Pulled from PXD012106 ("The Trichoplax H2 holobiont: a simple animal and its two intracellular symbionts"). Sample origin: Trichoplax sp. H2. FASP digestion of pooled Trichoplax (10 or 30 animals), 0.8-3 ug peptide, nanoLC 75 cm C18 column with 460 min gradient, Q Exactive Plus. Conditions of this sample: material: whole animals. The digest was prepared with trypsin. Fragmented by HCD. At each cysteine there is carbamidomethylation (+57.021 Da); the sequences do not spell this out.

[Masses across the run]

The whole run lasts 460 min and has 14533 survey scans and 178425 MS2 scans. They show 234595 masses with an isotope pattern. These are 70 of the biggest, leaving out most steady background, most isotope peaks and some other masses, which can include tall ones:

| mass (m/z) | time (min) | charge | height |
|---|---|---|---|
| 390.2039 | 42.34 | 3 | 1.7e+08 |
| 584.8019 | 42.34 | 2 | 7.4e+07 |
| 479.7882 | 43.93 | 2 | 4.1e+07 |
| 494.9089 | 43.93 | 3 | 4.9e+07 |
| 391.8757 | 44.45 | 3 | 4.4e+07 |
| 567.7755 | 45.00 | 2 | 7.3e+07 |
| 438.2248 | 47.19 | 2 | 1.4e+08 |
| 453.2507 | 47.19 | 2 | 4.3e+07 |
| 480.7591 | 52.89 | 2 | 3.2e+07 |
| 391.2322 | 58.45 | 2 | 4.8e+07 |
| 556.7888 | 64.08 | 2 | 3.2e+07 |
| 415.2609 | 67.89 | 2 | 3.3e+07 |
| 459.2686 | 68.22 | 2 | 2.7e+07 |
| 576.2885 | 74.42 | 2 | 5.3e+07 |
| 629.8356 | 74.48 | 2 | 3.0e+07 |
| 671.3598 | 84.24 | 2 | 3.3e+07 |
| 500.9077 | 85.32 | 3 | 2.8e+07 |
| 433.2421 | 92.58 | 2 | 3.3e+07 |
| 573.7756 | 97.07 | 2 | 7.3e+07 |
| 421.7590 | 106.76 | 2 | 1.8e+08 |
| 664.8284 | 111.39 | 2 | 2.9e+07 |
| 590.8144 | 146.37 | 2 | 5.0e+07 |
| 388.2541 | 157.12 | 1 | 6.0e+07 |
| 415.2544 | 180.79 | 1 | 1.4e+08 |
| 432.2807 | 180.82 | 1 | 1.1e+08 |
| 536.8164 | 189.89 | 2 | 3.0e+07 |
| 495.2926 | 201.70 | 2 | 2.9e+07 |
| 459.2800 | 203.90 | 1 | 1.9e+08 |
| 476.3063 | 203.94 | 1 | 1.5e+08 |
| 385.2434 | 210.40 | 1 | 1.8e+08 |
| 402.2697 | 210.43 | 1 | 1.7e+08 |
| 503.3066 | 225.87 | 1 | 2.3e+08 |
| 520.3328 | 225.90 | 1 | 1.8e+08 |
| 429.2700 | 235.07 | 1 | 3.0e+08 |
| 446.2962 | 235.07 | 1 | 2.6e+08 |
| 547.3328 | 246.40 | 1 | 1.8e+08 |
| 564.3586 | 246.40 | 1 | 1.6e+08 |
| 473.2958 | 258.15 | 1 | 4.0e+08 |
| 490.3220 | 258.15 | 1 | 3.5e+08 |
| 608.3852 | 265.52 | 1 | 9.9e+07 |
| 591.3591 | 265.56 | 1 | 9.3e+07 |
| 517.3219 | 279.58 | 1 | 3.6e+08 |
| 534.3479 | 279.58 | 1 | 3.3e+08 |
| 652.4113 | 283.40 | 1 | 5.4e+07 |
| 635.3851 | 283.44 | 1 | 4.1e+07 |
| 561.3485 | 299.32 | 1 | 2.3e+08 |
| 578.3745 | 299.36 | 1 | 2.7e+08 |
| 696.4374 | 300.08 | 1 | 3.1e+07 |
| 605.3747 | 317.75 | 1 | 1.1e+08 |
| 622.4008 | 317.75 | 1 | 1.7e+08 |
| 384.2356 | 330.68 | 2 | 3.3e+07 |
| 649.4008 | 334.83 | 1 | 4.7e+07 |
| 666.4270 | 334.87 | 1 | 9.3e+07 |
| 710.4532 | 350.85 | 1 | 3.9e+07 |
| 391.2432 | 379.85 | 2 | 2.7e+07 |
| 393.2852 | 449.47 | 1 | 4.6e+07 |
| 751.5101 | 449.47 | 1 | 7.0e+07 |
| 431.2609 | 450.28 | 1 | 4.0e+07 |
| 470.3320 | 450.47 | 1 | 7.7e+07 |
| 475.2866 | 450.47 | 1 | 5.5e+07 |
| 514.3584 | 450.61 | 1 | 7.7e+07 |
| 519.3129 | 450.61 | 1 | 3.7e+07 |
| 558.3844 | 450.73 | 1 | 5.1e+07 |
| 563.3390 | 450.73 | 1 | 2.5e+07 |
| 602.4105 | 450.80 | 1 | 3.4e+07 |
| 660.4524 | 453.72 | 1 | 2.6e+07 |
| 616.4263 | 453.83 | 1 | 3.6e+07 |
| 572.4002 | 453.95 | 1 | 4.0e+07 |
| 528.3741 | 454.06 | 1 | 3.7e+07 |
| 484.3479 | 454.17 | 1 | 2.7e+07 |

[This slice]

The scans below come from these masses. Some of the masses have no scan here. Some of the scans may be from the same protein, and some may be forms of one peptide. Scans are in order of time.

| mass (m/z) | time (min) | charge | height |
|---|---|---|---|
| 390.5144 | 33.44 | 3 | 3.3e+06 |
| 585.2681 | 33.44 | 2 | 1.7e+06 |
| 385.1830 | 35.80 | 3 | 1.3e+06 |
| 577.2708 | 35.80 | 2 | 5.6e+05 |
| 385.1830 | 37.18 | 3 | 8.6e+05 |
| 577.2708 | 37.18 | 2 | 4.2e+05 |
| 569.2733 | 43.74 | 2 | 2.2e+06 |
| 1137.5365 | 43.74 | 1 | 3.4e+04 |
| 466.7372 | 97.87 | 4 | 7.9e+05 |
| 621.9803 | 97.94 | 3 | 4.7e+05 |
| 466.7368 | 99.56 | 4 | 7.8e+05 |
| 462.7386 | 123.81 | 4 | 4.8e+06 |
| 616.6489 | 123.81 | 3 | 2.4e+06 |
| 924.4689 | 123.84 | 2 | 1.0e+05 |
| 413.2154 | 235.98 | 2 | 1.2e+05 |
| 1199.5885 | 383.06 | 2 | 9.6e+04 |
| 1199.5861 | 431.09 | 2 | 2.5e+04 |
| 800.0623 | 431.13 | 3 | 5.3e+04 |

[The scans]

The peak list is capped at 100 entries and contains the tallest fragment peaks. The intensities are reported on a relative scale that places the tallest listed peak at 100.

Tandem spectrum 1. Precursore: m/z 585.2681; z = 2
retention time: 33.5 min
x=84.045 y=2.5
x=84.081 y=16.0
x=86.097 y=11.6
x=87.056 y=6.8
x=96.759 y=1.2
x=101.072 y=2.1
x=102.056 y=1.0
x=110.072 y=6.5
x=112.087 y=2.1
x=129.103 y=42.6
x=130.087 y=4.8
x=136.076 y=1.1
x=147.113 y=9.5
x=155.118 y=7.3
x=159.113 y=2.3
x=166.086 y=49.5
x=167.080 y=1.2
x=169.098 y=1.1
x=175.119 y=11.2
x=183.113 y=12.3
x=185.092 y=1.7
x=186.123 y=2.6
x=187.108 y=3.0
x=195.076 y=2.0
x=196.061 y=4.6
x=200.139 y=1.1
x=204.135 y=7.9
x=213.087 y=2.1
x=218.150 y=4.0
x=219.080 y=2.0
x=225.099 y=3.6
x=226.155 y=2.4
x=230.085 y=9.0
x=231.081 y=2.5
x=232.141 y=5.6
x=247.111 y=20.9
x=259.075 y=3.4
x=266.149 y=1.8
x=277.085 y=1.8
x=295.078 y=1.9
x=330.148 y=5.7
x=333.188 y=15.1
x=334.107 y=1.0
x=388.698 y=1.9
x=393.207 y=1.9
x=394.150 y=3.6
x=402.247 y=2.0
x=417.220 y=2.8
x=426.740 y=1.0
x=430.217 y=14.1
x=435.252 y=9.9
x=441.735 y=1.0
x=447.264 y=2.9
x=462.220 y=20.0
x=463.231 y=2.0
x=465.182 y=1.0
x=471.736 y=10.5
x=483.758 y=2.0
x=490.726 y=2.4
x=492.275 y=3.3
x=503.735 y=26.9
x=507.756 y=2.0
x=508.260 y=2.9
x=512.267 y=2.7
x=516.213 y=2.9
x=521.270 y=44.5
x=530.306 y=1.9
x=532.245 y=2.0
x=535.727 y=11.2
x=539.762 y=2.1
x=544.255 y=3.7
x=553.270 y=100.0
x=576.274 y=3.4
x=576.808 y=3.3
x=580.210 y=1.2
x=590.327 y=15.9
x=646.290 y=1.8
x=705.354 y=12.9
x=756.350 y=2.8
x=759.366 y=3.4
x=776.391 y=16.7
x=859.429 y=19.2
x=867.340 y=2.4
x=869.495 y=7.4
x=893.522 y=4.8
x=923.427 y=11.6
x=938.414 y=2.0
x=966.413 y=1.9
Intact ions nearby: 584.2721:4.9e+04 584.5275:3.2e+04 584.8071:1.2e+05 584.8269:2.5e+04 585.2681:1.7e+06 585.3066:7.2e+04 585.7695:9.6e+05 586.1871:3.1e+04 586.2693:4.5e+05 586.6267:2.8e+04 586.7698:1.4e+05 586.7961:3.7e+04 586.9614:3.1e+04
What each peak is:
175.119: y1 +R
232.141: y2 +G
333.188: y3 +T
590.327: y5 +KE
705.354: y6 +D
776.391: y7 +A
388.698: y7++
923.427: y8 +M[+15.9949]
462.220: y8++
247.111: b2 +VM[+15.9949]
394.150: b3 +M[+15.9949]
465.182: b4 +A
580.210: b5 +D
759.366: y7-NH3
859.429: y8-CH4SO
430.217: y8-CH4SO++
183.113: b2-CH4SO
330.148: b3-CH4SO
516.213: b5-CH4SO
553.270: precursor-CH4SO++
334.107: internal-M[+15.9949]AD
84.045: Imm-E-H2O
84.081: Imm-K-NH3
102.056: Imm-E
112.087: Imm-R-NH3
Best candidate: VM[+15.9949]M[+15.9949]ADKETGR (prob. 0.99)
Source protein: Solute carrier family 25 member 43 (TRIADDRAFT_36034, B3RW99, Trichoplax adhaerens)

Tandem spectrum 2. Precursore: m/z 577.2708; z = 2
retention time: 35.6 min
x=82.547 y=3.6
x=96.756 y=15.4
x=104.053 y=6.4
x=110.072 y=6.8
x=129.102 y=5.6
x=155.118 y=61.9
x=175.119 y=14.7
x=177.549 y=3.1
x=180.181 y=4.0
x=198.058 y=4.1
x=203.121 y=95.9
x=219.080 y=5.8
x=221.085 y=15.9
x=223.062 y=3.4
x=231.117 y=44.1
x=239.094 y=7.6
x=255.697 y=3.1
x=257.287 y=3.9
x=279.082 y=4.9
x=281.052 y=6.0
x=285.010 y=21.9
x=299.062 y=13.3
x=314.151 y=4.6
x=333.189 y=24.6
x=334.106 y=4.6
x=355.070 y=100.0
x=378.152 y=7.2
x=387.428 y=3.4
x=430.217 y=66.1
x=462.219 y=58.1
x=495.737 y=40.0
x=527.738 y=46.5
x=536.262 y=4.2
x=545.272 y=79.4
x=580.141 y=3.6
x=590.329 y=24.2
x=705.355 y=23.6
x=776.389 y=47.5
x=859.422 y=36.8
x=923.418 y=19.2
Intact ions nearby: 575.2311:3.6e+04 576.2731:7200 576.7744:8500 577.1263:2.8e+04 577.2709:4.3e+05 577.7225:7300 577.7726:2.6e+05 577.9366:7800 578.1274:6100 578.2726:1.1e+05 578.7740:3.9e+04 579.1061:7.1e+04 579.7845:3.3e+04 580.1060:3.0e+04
Against scan 1, this peptide measures about 15.99 Da lighter. The peaks in common include scan 1's y1, y3, y5, y6, y7, y8 and y8++. Shifted by that mass: scan 1's b2 to 231.117, b3 to 378.152.
What each peak is:
175.119: y1 +R
333.189: y3 +TG
590.329: y5 +KE
705.355: y6 +D
776.389: y7 +A
923.418: y8 +M[+15.9949]
462.219: y8++
527.738: y9++ +M
231.117: b2 +VM
378.152: b3 +M[+15.9949]
430.217: y8-CH4SO++
495.737: y9-CH4SO++
314.151: b3-CH4SO
203.121: a2
545.272: precursor-CH4SO++
219.080: internal-M[+15.9949]A
279.082: internal-MM[+15.9949]
334.106: internal-M[+15.9949]AD
104.053: Imm-M
Best candidate: VMM[+15.9949]ADKETGR (prob. 0.99)
Source protein: Solute carrier family 25 member 43 (TRIADDRAFT_36034, B3RW99, Trichoplax adhaerens)

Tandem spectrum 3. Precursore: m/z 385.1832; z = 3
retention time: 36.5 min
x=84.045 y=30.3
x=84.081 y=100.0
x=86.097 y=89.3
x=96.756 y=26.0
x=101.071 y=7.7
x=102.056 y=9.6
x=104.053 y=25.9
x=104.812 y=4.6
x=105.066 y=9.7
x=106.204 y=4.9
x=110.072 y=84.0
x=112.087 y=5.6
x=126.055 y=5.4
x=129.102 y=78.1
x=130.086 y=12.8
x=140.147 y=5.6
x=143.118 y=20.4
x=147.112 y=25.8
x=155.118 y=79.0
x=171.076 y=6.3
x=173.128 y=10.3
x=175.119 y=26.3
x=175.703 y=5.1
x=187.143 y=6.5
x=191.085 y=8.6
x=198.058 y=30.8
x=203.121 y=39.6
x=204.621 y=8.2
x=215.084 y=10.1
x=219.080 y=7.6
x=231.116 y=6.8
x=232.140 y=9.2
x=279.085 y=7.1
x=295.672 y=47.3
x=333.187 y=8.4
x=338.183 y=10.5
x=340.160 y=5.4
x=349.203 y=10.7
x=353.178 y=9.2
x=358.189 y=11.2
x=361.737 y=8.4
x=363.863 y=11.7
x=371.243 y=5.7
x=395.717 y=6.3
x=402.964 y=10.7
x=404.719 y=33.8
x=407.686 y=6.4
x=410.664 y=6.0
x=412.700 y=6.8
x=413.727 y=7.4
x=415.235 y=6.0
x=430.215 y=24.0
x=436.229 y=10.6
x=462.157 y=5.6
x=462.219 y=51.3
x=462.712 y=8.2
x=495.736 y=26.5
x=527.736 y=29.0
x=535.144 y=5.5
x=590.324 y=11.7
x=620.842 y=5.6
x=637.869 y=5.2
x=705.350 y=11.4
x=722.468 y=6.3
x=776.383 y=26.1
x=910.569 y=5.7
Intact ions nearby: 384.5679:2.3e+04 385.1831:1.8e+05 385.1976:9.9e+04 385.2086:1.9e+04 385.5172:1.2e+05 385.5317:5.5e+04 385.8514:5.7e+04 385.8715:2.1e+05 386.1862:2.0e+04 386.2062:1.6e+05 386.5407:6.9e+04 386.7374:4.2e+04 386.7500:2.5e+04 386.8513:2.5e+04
The same neutral mass as scan 2, in a different charge state. Recurring here: that scan's b2, y1, y3, y5, y6, y7, y8++ and y9++.
What each peak is:
175.119: y1 +R
232.140: y2 +G
333.187: y3 +T
590.324: y5 +KE
705.350: y6 +D
353.178: y6++
776.383: y7 +A
462.219: y8++ +M[+15.9949]
527.736: y9++ +M
231.116: b2 +VM
430.215: y8-CH4SO++
495.736: y9-CH4SO++
203.121: a2
84.045: Imm-E-H2O
84.081: Imm-K-NH3
102.056: Imm-E
104.053: Imm-M
112.087: Imm-R-NH3
Best candidate: VMM[+15.9949]ADKETGR (prob. 0.99)
Source protein: Solute carrier family 25 member 43 (TRIADDRAFT_36034, B3RW99, Trichoplax adhaerens)

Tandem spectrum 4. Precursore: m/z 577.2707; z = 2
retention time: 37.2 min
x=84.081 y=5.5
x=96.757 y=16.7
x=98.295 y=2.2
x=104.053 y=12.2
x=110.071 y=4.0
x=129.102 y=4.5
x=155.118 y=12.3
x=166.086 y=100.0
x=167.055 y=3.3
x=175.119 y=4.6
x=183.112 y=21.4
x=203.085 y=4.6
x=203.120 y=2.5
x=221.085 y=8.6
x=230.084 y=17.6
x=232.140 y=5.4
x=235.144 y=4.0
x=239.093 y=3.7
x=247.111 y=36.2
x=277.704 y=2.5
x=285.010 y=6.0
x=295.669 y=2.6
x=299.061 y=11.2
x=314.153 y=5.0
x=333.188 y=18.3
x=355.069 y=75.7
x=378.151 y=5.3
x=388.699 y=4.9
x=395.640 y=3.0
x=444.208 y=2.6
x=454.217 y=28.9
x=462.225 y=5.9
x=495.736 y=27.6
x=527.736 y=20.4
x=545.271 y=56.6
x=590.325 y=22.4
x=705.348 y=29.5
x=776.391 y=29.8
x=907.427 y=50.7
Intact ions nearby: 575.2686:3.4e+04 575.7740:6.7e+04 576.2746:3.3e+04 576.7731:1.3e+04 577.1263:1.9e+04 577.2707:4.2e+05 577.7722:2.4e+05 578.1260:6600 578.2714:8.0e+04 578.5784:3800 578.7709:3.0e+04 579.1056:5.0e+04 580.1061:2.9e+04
The same precursor as scan 2, but 2 min later. A modification may sit on another residue here, which would move the fragments between the two sites. Recurring here: that scan's b3, y1, y3, y5, y6, y7 and y9++.
What each peak is:
175.119: y1 +R
232.140: y2 +G
333.188: y3 +T
462.225: y4 +E
590.325: y5 +K
295.669: y5++
705.348: y6 +D
776.391: y7 +A
388.699: y7++
907.427: y8 +M
454.217: y8++
527.736: y9++ +M[+15.9949]
247.111: b2 +VM[+15.9949]
378.151: b3 +M
495.736: y9-CH4SO++
183.112: b2-CH4SO
314.153: b3-CH4SO
545.271: precursor-CH4SO++
203.085: internal-MA
444.208: internal-ADKE
84.081: Imm-K-NH3
104.053: Imm-M
Best candidate: VM[+15.9949]MADKETGR (prob. 0.99)
Source protein: Solute carrier family 25 member 43 (TRIADDRAFT_36034, B3RW99, Trichoplax adhaerens)

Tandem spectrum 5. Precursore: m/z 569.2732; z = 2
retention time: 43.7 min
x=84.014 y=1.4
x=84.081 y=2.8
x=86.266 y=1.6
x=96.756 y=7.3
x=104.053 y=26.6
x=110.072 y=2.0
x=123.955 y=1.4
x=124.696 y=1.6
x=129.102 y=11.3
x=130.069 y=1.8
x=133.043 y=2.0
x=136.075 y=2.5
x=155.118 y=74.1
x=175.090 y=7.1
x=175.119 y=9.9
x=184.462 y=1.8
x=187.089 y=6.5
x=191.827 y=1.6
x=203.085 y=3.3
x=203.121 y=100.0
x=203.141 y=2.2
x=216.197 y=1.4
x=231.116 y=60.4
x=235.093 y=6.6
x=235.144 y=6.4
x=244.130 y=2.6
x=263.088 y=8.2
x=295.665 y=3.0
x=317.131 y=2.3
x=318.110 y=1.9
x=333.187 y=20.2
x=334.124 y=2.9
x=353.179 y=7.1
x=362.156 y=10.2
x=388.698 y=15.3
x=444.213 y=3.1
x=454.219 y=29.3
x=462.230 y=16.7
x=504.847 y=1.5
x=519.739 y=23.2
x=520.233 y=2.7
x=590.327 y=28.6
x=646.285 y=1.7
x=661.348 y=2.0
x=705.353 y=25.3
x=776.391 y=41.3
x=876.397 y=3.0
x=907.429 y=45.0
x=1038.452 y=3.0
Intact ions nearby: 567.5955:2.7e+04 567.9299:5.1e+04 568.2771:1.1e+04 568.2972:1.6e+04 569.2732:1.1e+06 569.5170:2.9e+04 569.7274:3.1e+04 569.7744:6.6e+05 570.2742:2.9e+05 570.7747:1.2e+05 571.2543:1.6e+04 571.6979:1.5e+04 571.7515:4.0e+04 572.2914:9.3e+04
Compared with scan 4, this peptide measures about 16.00 Da lighter. The peaks in common include scan 4's y4, y5, y5++, y6, y7, y7++, y8 and y8++. Shifted by that mass, divided by the ion's charge: that scan's b2 to 231.116, b3 to 362.156, y9++ to 519.739.
What each peak is:
175.119: y1 +R
333.187: y3 +TG
462.230: y4 +E
590.327: y5 +K
295.665: y5++
705.353: y6 +D
353.179: y6++
776.391: y7 +A
388.698: y7++
907.429: y8 +M
454.219: y8++
519.739: y9++ +M
231.116: b2 +VM
362.156: b3 +M
203.121: a2
175.090: internal-MA-CO
203.085: internal-MA
235.093: internal-MM-CO
244.130: internal-DK
263.088: internal-MM
318.110: internal-MAD
334.124: internal-MMA
84.081: Imm-K-NH3
104.053: Imm-M
Best candidate: VMMADKETGR (prob. 0.99)
Source protein: Solute carrier family 25 member 43 (TRIADDRAFT_36034, B3RW99, Trichoplax adhaerens)

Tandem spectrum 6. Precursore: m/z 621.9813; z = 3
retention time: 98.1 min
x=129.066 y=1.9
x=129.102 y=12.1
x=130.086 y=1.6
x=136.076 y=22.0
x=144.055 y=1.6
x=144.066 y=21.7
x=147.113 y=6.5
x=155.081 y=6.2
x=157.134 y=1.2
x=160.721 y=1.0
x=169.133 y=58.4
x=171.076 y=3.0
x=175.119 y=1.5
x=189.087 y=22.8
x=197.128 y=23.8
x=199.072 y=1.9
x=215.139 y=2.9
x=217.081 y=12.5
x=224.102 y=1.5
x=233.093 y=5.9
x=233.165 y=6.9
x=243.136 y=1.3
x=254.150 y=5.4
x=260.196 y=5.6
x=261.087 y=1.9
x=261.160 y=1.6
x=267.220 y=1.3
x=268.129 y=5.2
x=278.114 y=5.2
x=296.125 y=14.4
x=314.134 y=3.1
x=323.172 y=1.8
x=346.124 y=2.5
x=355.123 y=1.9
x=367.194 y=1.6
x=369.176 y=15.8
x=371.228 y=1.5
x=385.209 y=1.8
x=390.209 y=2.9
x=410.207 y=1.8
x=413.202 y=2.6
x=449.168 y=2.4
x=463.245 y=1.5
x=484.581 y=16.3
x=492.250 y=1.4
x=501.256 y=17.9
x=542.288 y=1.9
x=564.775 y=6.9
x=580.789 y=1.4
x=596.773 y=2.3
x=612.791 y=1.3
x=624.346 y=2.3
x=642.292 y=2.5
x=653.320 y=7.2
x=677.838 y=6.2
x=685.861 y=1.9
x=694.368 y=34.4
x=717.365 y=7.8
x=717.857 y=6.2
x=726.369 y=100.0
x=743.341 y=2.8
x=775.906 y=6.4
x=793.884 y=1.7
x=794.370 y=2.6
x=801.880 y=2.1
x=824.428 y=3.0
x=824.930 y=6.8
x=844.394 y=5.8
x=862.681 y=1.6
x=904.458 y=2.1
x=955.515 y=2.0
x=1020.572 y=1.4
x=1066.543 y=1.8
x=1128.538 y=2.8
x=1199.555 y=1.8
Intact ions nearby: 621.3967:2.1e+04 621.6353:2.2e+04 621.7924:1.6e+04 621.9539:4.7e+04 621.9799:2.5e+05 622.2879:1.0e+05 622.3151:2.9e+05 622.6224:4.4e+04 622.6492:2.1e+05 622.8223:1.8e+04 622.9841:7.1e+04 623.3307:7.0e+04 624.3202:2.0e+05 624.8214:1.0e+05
What each peak is:
147.113: y1 +K
260.196: y2 +L
542.288: y9++
677.838: y12++ +GVD
726.369: y13++ +P
775.906: y14++ +V
824.428: y15++ +P
217.081: b2 +DT
314.134: b3 +P
413.202: b4 +V
129.102: y1-H2O
130.086: y1-NH3
371.228: y3-H2O
1066.543: y9-NH3
694.368: y13-CH4SO++
717.365: y13-H2O++
717.857: y13-NH3++
199.072: b2-H2O
296.125: b3-H2O
189.087: a2
385.209: a4
254.150: internal-VPG
369.176: internal-PGVD
Best candidate: DTPVPGVDQGM[+15.9949]KPHELK (prob. 0.99)
Source protein: Solute carrier family 25 member 43 (TRIADDRAFT_36034, B3RW99, Trichoplax adhaerens)
Likely also present: YNSEEIGNLTTHDSQR (3+, m/z 621.95): y1 175.119, b2 278.114, y3 390.209, y5 642.292, y6 743.341, y7 844.394, y10 1128.538

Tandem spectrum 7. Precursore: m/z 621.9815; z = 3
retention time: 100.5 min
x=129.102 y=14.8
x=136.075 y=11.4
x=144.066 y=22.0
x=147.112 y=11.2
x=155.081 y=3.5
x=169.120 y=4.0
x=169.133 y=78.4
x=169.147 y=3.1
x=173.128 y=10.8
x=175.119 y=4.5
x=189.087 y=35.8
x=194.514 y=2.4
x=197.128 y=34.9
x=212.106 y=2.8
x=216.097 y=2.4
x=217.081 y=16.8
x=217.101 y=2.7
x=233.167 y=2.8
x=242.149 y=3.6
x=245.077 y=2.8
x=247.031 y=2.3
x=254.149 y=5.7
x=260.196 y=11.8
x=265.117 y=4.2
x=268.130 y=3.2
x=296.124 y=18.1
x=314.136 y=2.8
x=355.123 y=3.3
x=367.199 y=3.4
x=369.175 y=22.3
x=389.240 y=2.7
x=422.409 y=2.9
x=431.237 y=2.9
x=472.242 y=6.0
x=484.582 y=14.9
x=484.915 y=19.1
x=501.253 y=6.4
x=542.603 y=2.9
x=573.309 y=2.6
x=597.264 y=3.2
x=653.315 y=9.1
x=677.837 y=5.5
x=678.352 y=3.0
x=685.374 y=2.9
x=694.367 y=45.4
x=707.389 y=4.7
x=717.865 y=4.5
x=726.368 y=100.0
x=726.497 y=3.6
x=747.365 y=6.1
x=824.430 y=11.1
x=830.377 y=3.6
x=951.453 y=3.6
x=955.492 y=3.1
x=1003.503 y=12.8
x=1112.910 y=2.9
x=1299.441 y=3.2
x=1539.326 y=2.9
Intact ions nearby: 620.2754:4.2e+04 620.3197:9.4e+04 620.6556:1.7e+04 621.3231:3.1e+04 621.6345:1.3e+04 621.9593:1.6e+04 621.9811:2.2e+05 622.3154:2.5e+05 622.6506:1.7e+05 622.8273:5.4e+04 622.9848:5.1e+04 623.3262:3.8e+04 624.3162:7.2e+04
The same precursor as scan 6, but 2 min later. Shared peaks include that scan's b2, b3, y1, y2, y12++, y13++ and y15++.
What each peak is:
147.112: y1 +K
260.196: y2 +L
389.240: y3 +E
955.492: y8
677.837: y12++
726.368: y13++ +P
824.430: y15++ +PV
217.081: b2 +DT
314.136: b3 +P
129.102: y1-H2O
694.367: y13-CH4SO++
717.865: y13-NH3++
296.124: b3-H2O
189.087: a2
254.149: internal-VPG
369.175: internal-PGVD
Best candidate: DTPVPGVDQGM[+15.9949]KPHELK (prob. 0.99)
Source protein: Solute carrier family 25 member 43 (TRIADDRAFT_36034, B3RW99, Trichoplax adhaerens)

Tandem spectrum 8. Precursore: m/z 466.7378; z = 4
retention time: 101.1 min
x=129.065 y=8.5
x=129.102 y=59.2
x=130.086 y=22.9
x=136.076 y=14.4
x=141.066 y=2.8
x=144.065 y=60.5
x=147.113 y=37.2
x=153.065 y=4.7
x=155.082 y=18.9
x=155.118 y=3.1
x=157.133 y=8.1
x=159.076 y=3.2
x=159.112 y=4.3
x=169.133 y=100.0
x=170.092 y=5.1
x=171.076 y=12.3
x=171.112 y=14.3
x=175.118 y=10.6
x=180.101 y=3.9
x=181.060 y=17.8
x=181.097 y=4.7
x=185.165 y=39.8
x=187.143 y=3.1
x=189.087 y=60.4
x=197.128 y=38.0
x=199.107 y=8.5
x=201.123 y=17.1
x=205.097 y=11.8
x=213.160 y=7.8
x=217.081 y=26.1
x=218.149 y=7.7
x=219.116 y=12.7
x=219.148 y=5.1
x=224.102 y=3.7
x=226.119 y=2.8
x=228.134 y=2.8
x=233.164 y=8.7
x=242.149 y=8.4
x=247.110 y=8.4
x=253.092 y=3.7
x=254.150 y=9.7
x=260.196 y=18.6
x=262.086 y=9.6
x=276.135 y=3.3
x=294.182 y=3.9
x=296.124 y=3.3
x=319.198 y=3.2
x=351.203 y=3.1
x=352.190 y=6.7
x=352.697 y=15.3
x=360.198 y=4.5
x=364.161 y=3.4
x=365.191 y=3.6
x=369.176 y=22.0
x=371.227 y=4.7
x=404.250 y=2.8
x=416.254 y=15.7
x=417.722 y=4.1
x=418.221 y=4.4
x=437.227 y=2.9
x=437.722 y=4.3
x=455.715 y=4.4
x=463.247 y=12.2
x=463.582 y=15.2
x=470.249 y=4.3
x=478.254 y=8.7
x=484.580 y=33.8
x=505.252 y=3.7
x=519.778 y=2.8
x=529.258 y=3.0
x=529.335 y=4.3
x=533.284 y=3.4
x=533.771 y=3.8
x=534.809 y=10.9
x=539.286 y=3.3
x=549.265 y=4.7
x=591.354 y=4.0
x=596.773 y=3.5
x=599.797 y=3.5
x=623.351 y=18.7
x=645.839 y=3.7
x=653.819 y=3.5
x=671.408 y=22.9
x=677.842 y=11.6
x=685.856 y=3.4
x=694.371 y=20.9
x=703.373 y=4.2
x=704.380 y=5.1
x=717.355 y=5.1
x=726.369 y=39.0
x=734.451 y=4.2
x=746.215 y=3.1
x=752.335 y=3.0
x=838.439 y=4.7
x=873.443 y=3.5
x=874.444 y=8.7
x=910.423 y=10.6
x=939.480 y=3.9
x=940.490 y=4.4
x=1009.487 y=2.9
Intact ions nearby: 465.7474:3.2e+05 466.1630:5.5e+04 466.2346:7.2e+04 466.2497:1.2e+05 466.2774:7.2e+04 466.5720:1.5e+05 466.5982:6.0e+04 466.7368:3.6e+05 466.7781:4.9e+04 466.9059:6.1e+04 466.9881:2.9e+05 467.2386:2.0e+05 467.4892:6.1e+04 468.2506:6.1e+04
Same neutral mass as scan 6, at another charge, but 3 min later. Shared peaks include that scan's b2, y1, y2, y12++ and y13++.
What each peak is:
147.113: y1 +K
260.196: y2 +L
623.351: y5 +PHE
478.254: y8++ +GM[+15.9949]K
599.797: y10++ +DQ
677.842: y12++ +GV
726.369: y13++ +P
484.580: y13+++
217.081: b2 +DT
129.102: y1-H2O
130.086: y1-NH3
371.227: y3-H2O
533.284: y9-H2O++
533.771: y9-NH3++
645.839: y12-CH4SO++
694.371: y13-CH4SO++
296.124: b3-H2O
549.265: b6-H2O
189.087: a2
254.150: internal-VPG
294.182: internal-PVP
351.203: internal-PVPG
364.161: internal-PHE
369.176: internal-PGVD
Best candidate: DTPVPGVDQGM[+15.9949]KPHELK (prob. 0.99)
Source protein: Solute carrier family 25 member 43 (TRIADDRAFT_36034, B3RW99, Trichoplax adhaerens)

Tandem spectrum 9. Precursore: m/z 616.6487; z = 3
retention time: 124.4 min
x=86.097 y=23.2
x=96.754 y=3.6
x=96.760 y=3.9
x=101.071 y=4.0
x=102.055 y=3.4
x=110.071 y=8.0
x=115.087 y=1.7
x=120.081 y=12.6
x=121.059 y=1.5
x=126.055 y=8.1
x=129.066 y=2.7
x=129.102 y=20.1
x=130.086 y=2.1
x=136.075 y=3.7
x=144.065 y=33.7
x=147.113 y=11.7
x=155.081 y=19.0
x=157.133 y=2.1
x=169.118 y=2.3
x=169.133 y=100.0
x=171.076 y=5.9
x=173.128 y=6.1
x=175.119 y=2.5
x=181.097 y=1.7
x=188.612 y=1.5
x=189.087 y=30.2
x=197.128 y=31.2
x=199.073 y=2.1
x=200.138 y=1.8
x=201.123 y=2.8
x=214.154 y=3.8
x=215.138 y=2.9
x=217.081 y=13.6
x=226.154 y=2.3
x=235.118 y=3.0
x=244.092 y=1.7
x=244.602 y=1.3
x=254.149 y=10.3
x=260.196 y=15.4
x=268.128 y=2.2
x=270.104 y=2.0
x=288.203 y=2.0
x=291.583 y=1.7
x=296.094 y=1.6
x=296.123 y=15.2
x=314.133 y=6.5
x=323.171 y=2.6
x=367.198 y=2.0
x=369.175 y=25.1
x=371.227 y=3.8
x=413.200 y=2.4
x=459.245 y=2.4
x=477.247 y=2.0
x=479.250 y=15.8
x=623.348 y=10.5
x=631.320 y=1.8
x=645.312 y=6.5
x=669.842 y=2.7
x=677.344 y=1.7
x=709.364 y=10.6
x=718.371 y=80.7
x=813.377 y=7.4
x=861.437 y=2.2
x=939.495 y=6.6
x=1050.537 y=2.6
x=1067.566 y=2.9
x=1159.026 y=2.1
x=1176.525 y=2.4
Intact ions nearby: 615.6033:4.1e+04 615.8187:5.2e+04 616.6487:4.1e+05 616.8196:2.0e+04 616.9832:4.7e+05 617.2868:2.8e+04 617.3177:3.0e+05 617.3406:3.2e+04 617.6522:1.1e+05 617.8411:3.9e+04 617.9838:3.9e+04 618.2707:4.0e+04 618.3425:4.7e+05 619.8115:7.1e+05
Compared with scan 6, the neutral mass is about 16.00 Da lighter. The peaks in common include that scan's b2, b3, b4, y1 and y2. Moved by the same mass, divided by the ion's charge: scan 6's y12++ to 669.842, y13++ to 718.371.
What each peak is:
147.113: y1 +K
260.196: y2 +L
623.348: y5 +PHE
939.495: y8 +GMK
1067.566: y9 +Q
669.842: y12++ +GVD
718.371: y13++ +P
217.081: b2 +DT
314.133: b3 +P
413.200: b4 +V
129.102: y1-H2O
130.086: y1-NH3
371.227: y3-H2O
1050.537: y9-NH3
709.364: y13-H2O++
199.073: b2-H2O
296.123: b3-H2O
189.087: a2
254.149: internal-VPG
369.175: internal-PGVD
477.247: internal-PHEL
86.097: Imm-L/I
101.071: Imm-Q
102.055: Imm-E
110.071: Imm-H
Best candidate: DTPVPGVDQGMKPHELK (prob. 0.99)
Source protein: Solute carrier family 25 member 43 (TRIADDRAFT_36034, B3RW99, Trichoplax adhaerens)

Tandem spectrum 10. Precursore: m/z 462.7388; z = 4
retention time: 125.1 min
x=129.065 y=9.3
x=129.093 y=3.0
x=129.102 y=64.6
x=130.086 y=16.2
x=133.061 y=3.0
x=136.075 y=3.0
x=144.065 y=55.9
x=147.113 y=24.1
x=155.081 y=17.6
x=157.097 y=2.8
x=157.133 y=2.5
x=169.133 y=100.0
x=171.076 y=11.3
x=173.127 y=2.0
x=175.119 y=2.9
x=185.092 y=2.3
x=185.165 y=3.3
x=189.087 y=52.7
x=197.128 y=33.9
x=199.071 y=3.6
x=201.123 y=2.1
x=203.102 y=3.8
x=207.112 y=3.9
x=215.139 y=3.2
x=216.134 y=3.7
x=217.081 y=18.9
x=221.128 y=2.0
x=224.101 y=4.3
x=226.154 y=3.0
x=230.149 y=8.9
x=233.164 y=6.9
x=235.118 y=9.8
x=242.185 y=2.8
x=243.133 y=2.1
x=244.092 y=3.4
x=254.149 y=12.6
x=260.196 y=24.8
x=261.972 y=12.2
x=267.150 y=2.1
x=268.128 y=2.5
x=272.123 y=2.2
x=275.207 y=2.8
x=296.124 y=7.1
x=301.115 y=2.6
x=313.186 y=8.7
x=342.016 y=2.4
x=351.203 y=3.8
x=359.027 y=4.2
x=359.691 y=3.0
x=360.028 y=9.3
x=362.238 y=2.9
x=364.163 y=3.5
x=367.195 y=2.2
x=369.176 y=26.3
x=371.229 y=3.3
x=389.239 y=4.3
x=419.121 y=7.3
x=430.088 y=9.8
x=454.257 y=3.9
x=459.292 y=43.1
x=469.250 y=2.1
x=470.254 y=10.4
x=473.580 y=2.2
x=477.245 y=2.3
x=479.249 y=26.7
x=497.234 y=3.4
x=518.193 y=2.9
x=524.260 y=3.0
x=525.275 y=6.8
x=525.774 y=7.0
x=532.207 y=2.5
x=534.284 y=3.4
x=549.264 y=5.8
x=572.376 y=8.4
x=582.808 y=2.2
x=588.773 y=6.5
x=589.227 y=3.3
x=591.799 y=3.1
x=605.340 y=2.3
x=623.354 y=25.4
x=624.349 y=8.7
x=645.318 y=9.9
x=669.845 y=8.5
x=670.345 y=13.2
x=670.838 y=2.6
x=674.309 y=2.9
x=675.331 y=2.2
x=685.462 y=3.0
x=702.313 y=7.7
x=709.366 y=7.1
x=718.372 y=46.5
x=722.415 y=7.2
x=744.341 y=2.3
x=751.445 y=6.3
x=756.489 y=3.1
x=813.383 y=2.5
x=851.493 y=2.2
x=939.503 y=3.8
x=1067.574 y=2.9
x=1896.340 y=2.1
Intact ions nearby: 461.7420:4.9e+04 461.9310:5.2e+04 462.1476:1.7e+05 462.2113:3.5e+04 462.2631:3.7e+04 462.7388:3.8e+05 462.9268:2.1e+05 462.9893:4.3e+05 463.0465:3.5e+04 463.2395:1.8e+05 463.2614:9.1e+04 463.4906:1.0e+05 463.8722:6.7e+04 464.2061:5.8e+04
Same neutral mass as scan 9, in a different charge state. The peaks in common include scan 9's b2, y1, y2, y5, y8, y9, y12++ and y13++.
What each peak is:
147.113: y1 +K
260.196: y2 +L
389.239: y3 +E
623.354: y5 +PH
751.445: y6 +K
939.503: y8 +GM
470.254: y8++
1067.574: y9 +Q
534.284: y9++
591.799: y10++ +D
669.845: y12++ +GV
718.372: y13++ +P
479.249: y13+++
217.081: b2 +DT
129.102: y1-H2O
130.086: y1-NH3
242.185: y2-H2O
371.229: y3-H2O
605.340: y5-H2O
525.275: y9-H2O++
525.774: y9-NH3++
709.366: y13-H2O++
199.071: b2-H2O
296.124: b3-H2O
549.264: b6-H2O
189.087: a2
254.149: internal-VPG
272.123: internal-GVD
301.115: internal-DQG
351.203: internal-PVPG
364.163: internal-PHE
369.176: internal-PGVD
477.245: internal-PHEL
497.234: internal-PGVDQ
670.345: y12++ isotope
Best candidate: DTPVPGVDQGMKPHELK (prob. 0.99)
Source protein: Solute carrier family 25 member 43 (TRIADDRAFT_36034, B3RW99, Trichoplax adhaerens)

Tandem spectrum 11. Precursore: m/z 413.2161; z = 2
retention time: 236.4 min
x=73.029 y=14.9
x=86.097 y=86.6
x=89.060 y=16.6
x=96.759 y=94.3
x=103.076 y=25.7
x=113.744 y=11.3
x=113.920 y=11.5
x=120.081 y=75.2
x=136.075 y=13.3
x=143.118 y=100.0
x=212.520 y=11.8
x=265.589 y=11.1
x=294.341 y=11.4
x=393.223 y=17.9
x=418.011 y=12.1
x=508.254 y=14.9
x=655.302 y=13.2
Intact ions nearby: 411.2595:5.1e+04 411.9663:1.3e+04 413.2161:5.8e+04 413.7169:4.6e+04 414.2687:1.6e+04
What each peak is:
393.223: y3 +AFR
508.254: y4 +D
143.118: a2
86.097: Imm-L/I
120.081: Imm-F
Best candidate: GIFDAFR (prob. 0.90)
Source protein: Solute carrier family 25 member 43 (TRIADDRAFT_36034, B3RW99, Trichoplax adhaerens)

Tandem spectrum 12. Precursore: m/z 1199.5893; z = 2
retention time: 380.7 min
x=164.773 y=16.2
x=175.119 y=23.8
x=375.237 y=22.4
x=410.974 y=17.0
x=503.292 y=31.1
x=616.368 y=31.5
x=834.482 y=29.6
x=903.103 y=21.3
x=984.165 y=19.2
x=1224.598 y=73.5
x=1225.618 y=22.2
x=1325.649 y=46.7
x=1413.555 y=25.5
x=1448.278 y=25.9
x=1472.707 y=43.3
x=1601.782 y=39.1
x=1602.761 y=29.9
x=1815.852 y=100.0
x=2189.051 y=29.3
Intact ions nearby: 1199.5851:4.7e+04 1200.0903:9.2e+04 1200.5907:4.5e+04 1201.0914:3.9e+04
What each peak is:
175.119: y1 +R
375.237: y3 +TV
503.292: y4 +Q
616.368: y5 +I
834.482: y7 +AF
1224.598: y11
1325.649: y12 +T
1472.707: y13 +F
1815.852: y16 +DVE
Best candidate: ALAGGGGVDVEFTGMSDAFIQTVR (prob. 0.90)
Source protein: Solute carrier family 25 member 43 (TRIADDRAFT_36034, B3RW99, Trichoplax adhaerens)

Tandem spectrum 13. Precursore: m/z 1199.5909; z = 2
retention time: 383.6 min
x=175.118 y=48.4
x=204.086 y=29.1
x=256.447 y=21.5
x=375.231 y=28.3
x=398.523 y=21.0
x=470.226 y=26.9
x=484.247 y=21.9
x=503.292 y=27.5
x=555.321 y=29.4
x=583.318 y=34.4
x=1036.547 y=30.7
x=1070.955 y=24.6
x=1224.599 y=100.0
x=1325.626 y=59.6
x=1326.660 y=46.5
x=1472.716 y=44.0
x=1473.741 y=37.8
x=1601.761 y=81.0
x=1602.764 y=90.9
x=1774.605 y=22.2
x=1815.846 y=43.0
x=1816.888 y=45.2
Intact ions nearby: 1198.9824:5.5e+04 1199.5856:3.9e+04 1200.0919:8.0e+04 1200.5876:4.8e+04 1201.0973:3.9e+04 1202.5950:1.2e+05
The same precursor as scan 12, but 3 min later. Recurring here: that scan's y1, y3, y4, y11, y13 and y16.
What each peak is:
175.118: y1 +R
375.231: y3 +TV
503.292: y4 +Q
1036.547: y9
1224.599: y11 +GM
1472.716: y13 +FT
1601.761: y14 +E
1815.846: y16 +DV
484.247: b7
583.318: b8 +V
555.321: a8
1602.764: y14 isotope
Best candidate: ALAGGGGVDVEFTGMSDAFIQTVR (prob. 0.90)
Source protein: Solute carrier family 25 member 43 (TRIADDRAFT_36034, B3RW99, Trichoplax adhaerens)

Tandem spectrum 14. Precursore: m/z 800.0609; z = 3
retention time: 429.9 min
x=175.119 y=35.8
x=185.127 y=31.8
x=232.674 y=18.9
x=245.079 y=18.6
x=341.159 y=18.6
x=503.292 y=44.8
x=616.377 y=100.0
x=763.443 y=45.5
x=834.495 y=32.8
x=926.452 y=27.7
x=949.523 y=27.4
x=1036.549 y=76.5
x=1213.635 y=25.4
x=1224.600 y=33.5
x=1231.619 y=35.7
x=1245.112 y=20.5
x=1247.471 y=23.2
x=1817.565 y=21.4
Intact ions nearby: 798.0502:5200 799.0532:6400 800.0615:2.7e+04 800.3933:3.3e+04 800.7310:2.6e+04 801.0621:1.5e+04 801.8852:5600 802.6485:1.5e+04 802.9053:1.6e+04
Same neutral mass as scan 12, at another charge, but 49 min later. The peaks in common include scan 12's y1, y4, y5, y7 and y11.
What each peak is:
175.119: y1 +R
503.292: y4 +QTV
616.377: y5 +I
763.443: y6 +F
834.495: y7 +A
949.523: y8 +D
1036.549: y9 +S
1224.600: y11 +GM
185.127: b2 +AL
926.452: b11
1231.619: b14 +FTG
Best candidate: ALAGGGGVDVEFTGMSDAFIQTVR (prob. 0.90)
Source protein: Solute carrier family 25 member 43 (TRIADDRAFT_36034, B3RW99, Trichoplax adhaerens)

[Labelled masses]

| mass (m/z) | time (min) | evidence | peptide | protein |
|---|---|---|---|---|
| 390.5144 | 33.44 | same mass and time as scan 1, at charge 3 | VM[+15.9949]M[+15.9949]ADKETGR | Solute carrier family 25 member 43 (B3RW99) |
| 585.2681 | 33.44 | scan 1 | VM[+15.9949]M[+15.9949]ADKETGR | Solute carrier family 25 member 43 (B3RW99) |
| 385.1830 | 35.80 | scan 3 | VMM[+15.9949]ADKETGR | Solute carrier family 25 member 43 (B3RW99) |
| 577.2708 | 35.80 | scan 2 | VMM[+15.9949]ADKETGR | Solute carrier family 25 member 43 (B3RW99) |
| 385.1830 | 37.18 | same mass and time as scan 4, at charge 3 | VM[+15.9949]MADKETGR | Solute carrier family 25 member 43 (B3RW99) |
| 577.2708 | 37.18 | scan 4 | VM[+15.9949]MADKETGR | Solute carrier family 25 member 43 (B3RW99) |
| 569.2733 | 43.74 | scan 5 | VMMADKETGR | Solute carrier family 25 member 43 (B3RW99) |
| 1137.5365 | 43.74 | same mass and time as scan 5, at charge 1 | VMMADKETGR | Solute carrier family 25 member 43 (B3RW99) |
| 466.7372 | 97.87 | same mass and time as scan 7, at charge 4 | DTPVPGVDQGM[+15.9949]KPHELK | Solute carrier family 25 member 43 (B3RW99) |
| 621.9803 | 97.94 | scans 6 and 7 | DTPVPGVDQGM[+15.9949]KPHELK | Solute carrier family 25 member 43 (B3RW99) |
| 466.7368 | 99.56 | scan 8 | DTPVPGVDQGM[+15.9949]KPHELK | Solute carrier family 25 member 43 (B3RW99) |
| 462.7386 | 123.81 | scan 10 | DTPVPGVDQGMKPHELK | Solute carrier family 25 member 43 (B3RW99) |
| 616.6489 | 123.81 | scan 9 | DTPVPGVDQGMKPHELK | Solute carrier family 25 member 43 (B3RW99) |
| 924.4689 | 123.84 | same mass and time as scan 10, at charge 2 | DTPVPGVDQGMKPHELK | Solute carrier family 25 member 43 (B3RW99) |
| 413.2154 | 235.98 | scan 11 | GIFDAFR | Solute carrier family 25 member 43 (B3RW99) |
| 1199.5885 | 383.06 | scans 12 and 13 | ALAGGGGVDVEFTGMSDAFIQTVR | Solute carrier family 25 member 43 (B3RW99) |
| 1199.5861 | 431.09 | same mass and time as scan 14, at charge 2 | ALAGGGGVDVEFTGMSDAFIQTVR | Solute carrier family 25 member 43 (B3RW99) |
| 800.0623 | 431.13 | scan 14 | ALAGGGGVDVEFTGMSDAFIQTVR | Solute carrier family 25 member 43 (B3RW99) |

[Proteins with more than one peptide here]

- Scans 1, 2, 3, 4, 5, 6, 7, 8, 9, 10, 11, 12, 13 and 14: 4 peptides of Solute carrier family 25 member 43 (TRIADDRAFT_36034, B3RW99, Trichoplax adhaerens). These scans cover residues 94-103, 148-154, 237-260 and 309-325 of its 333 residues.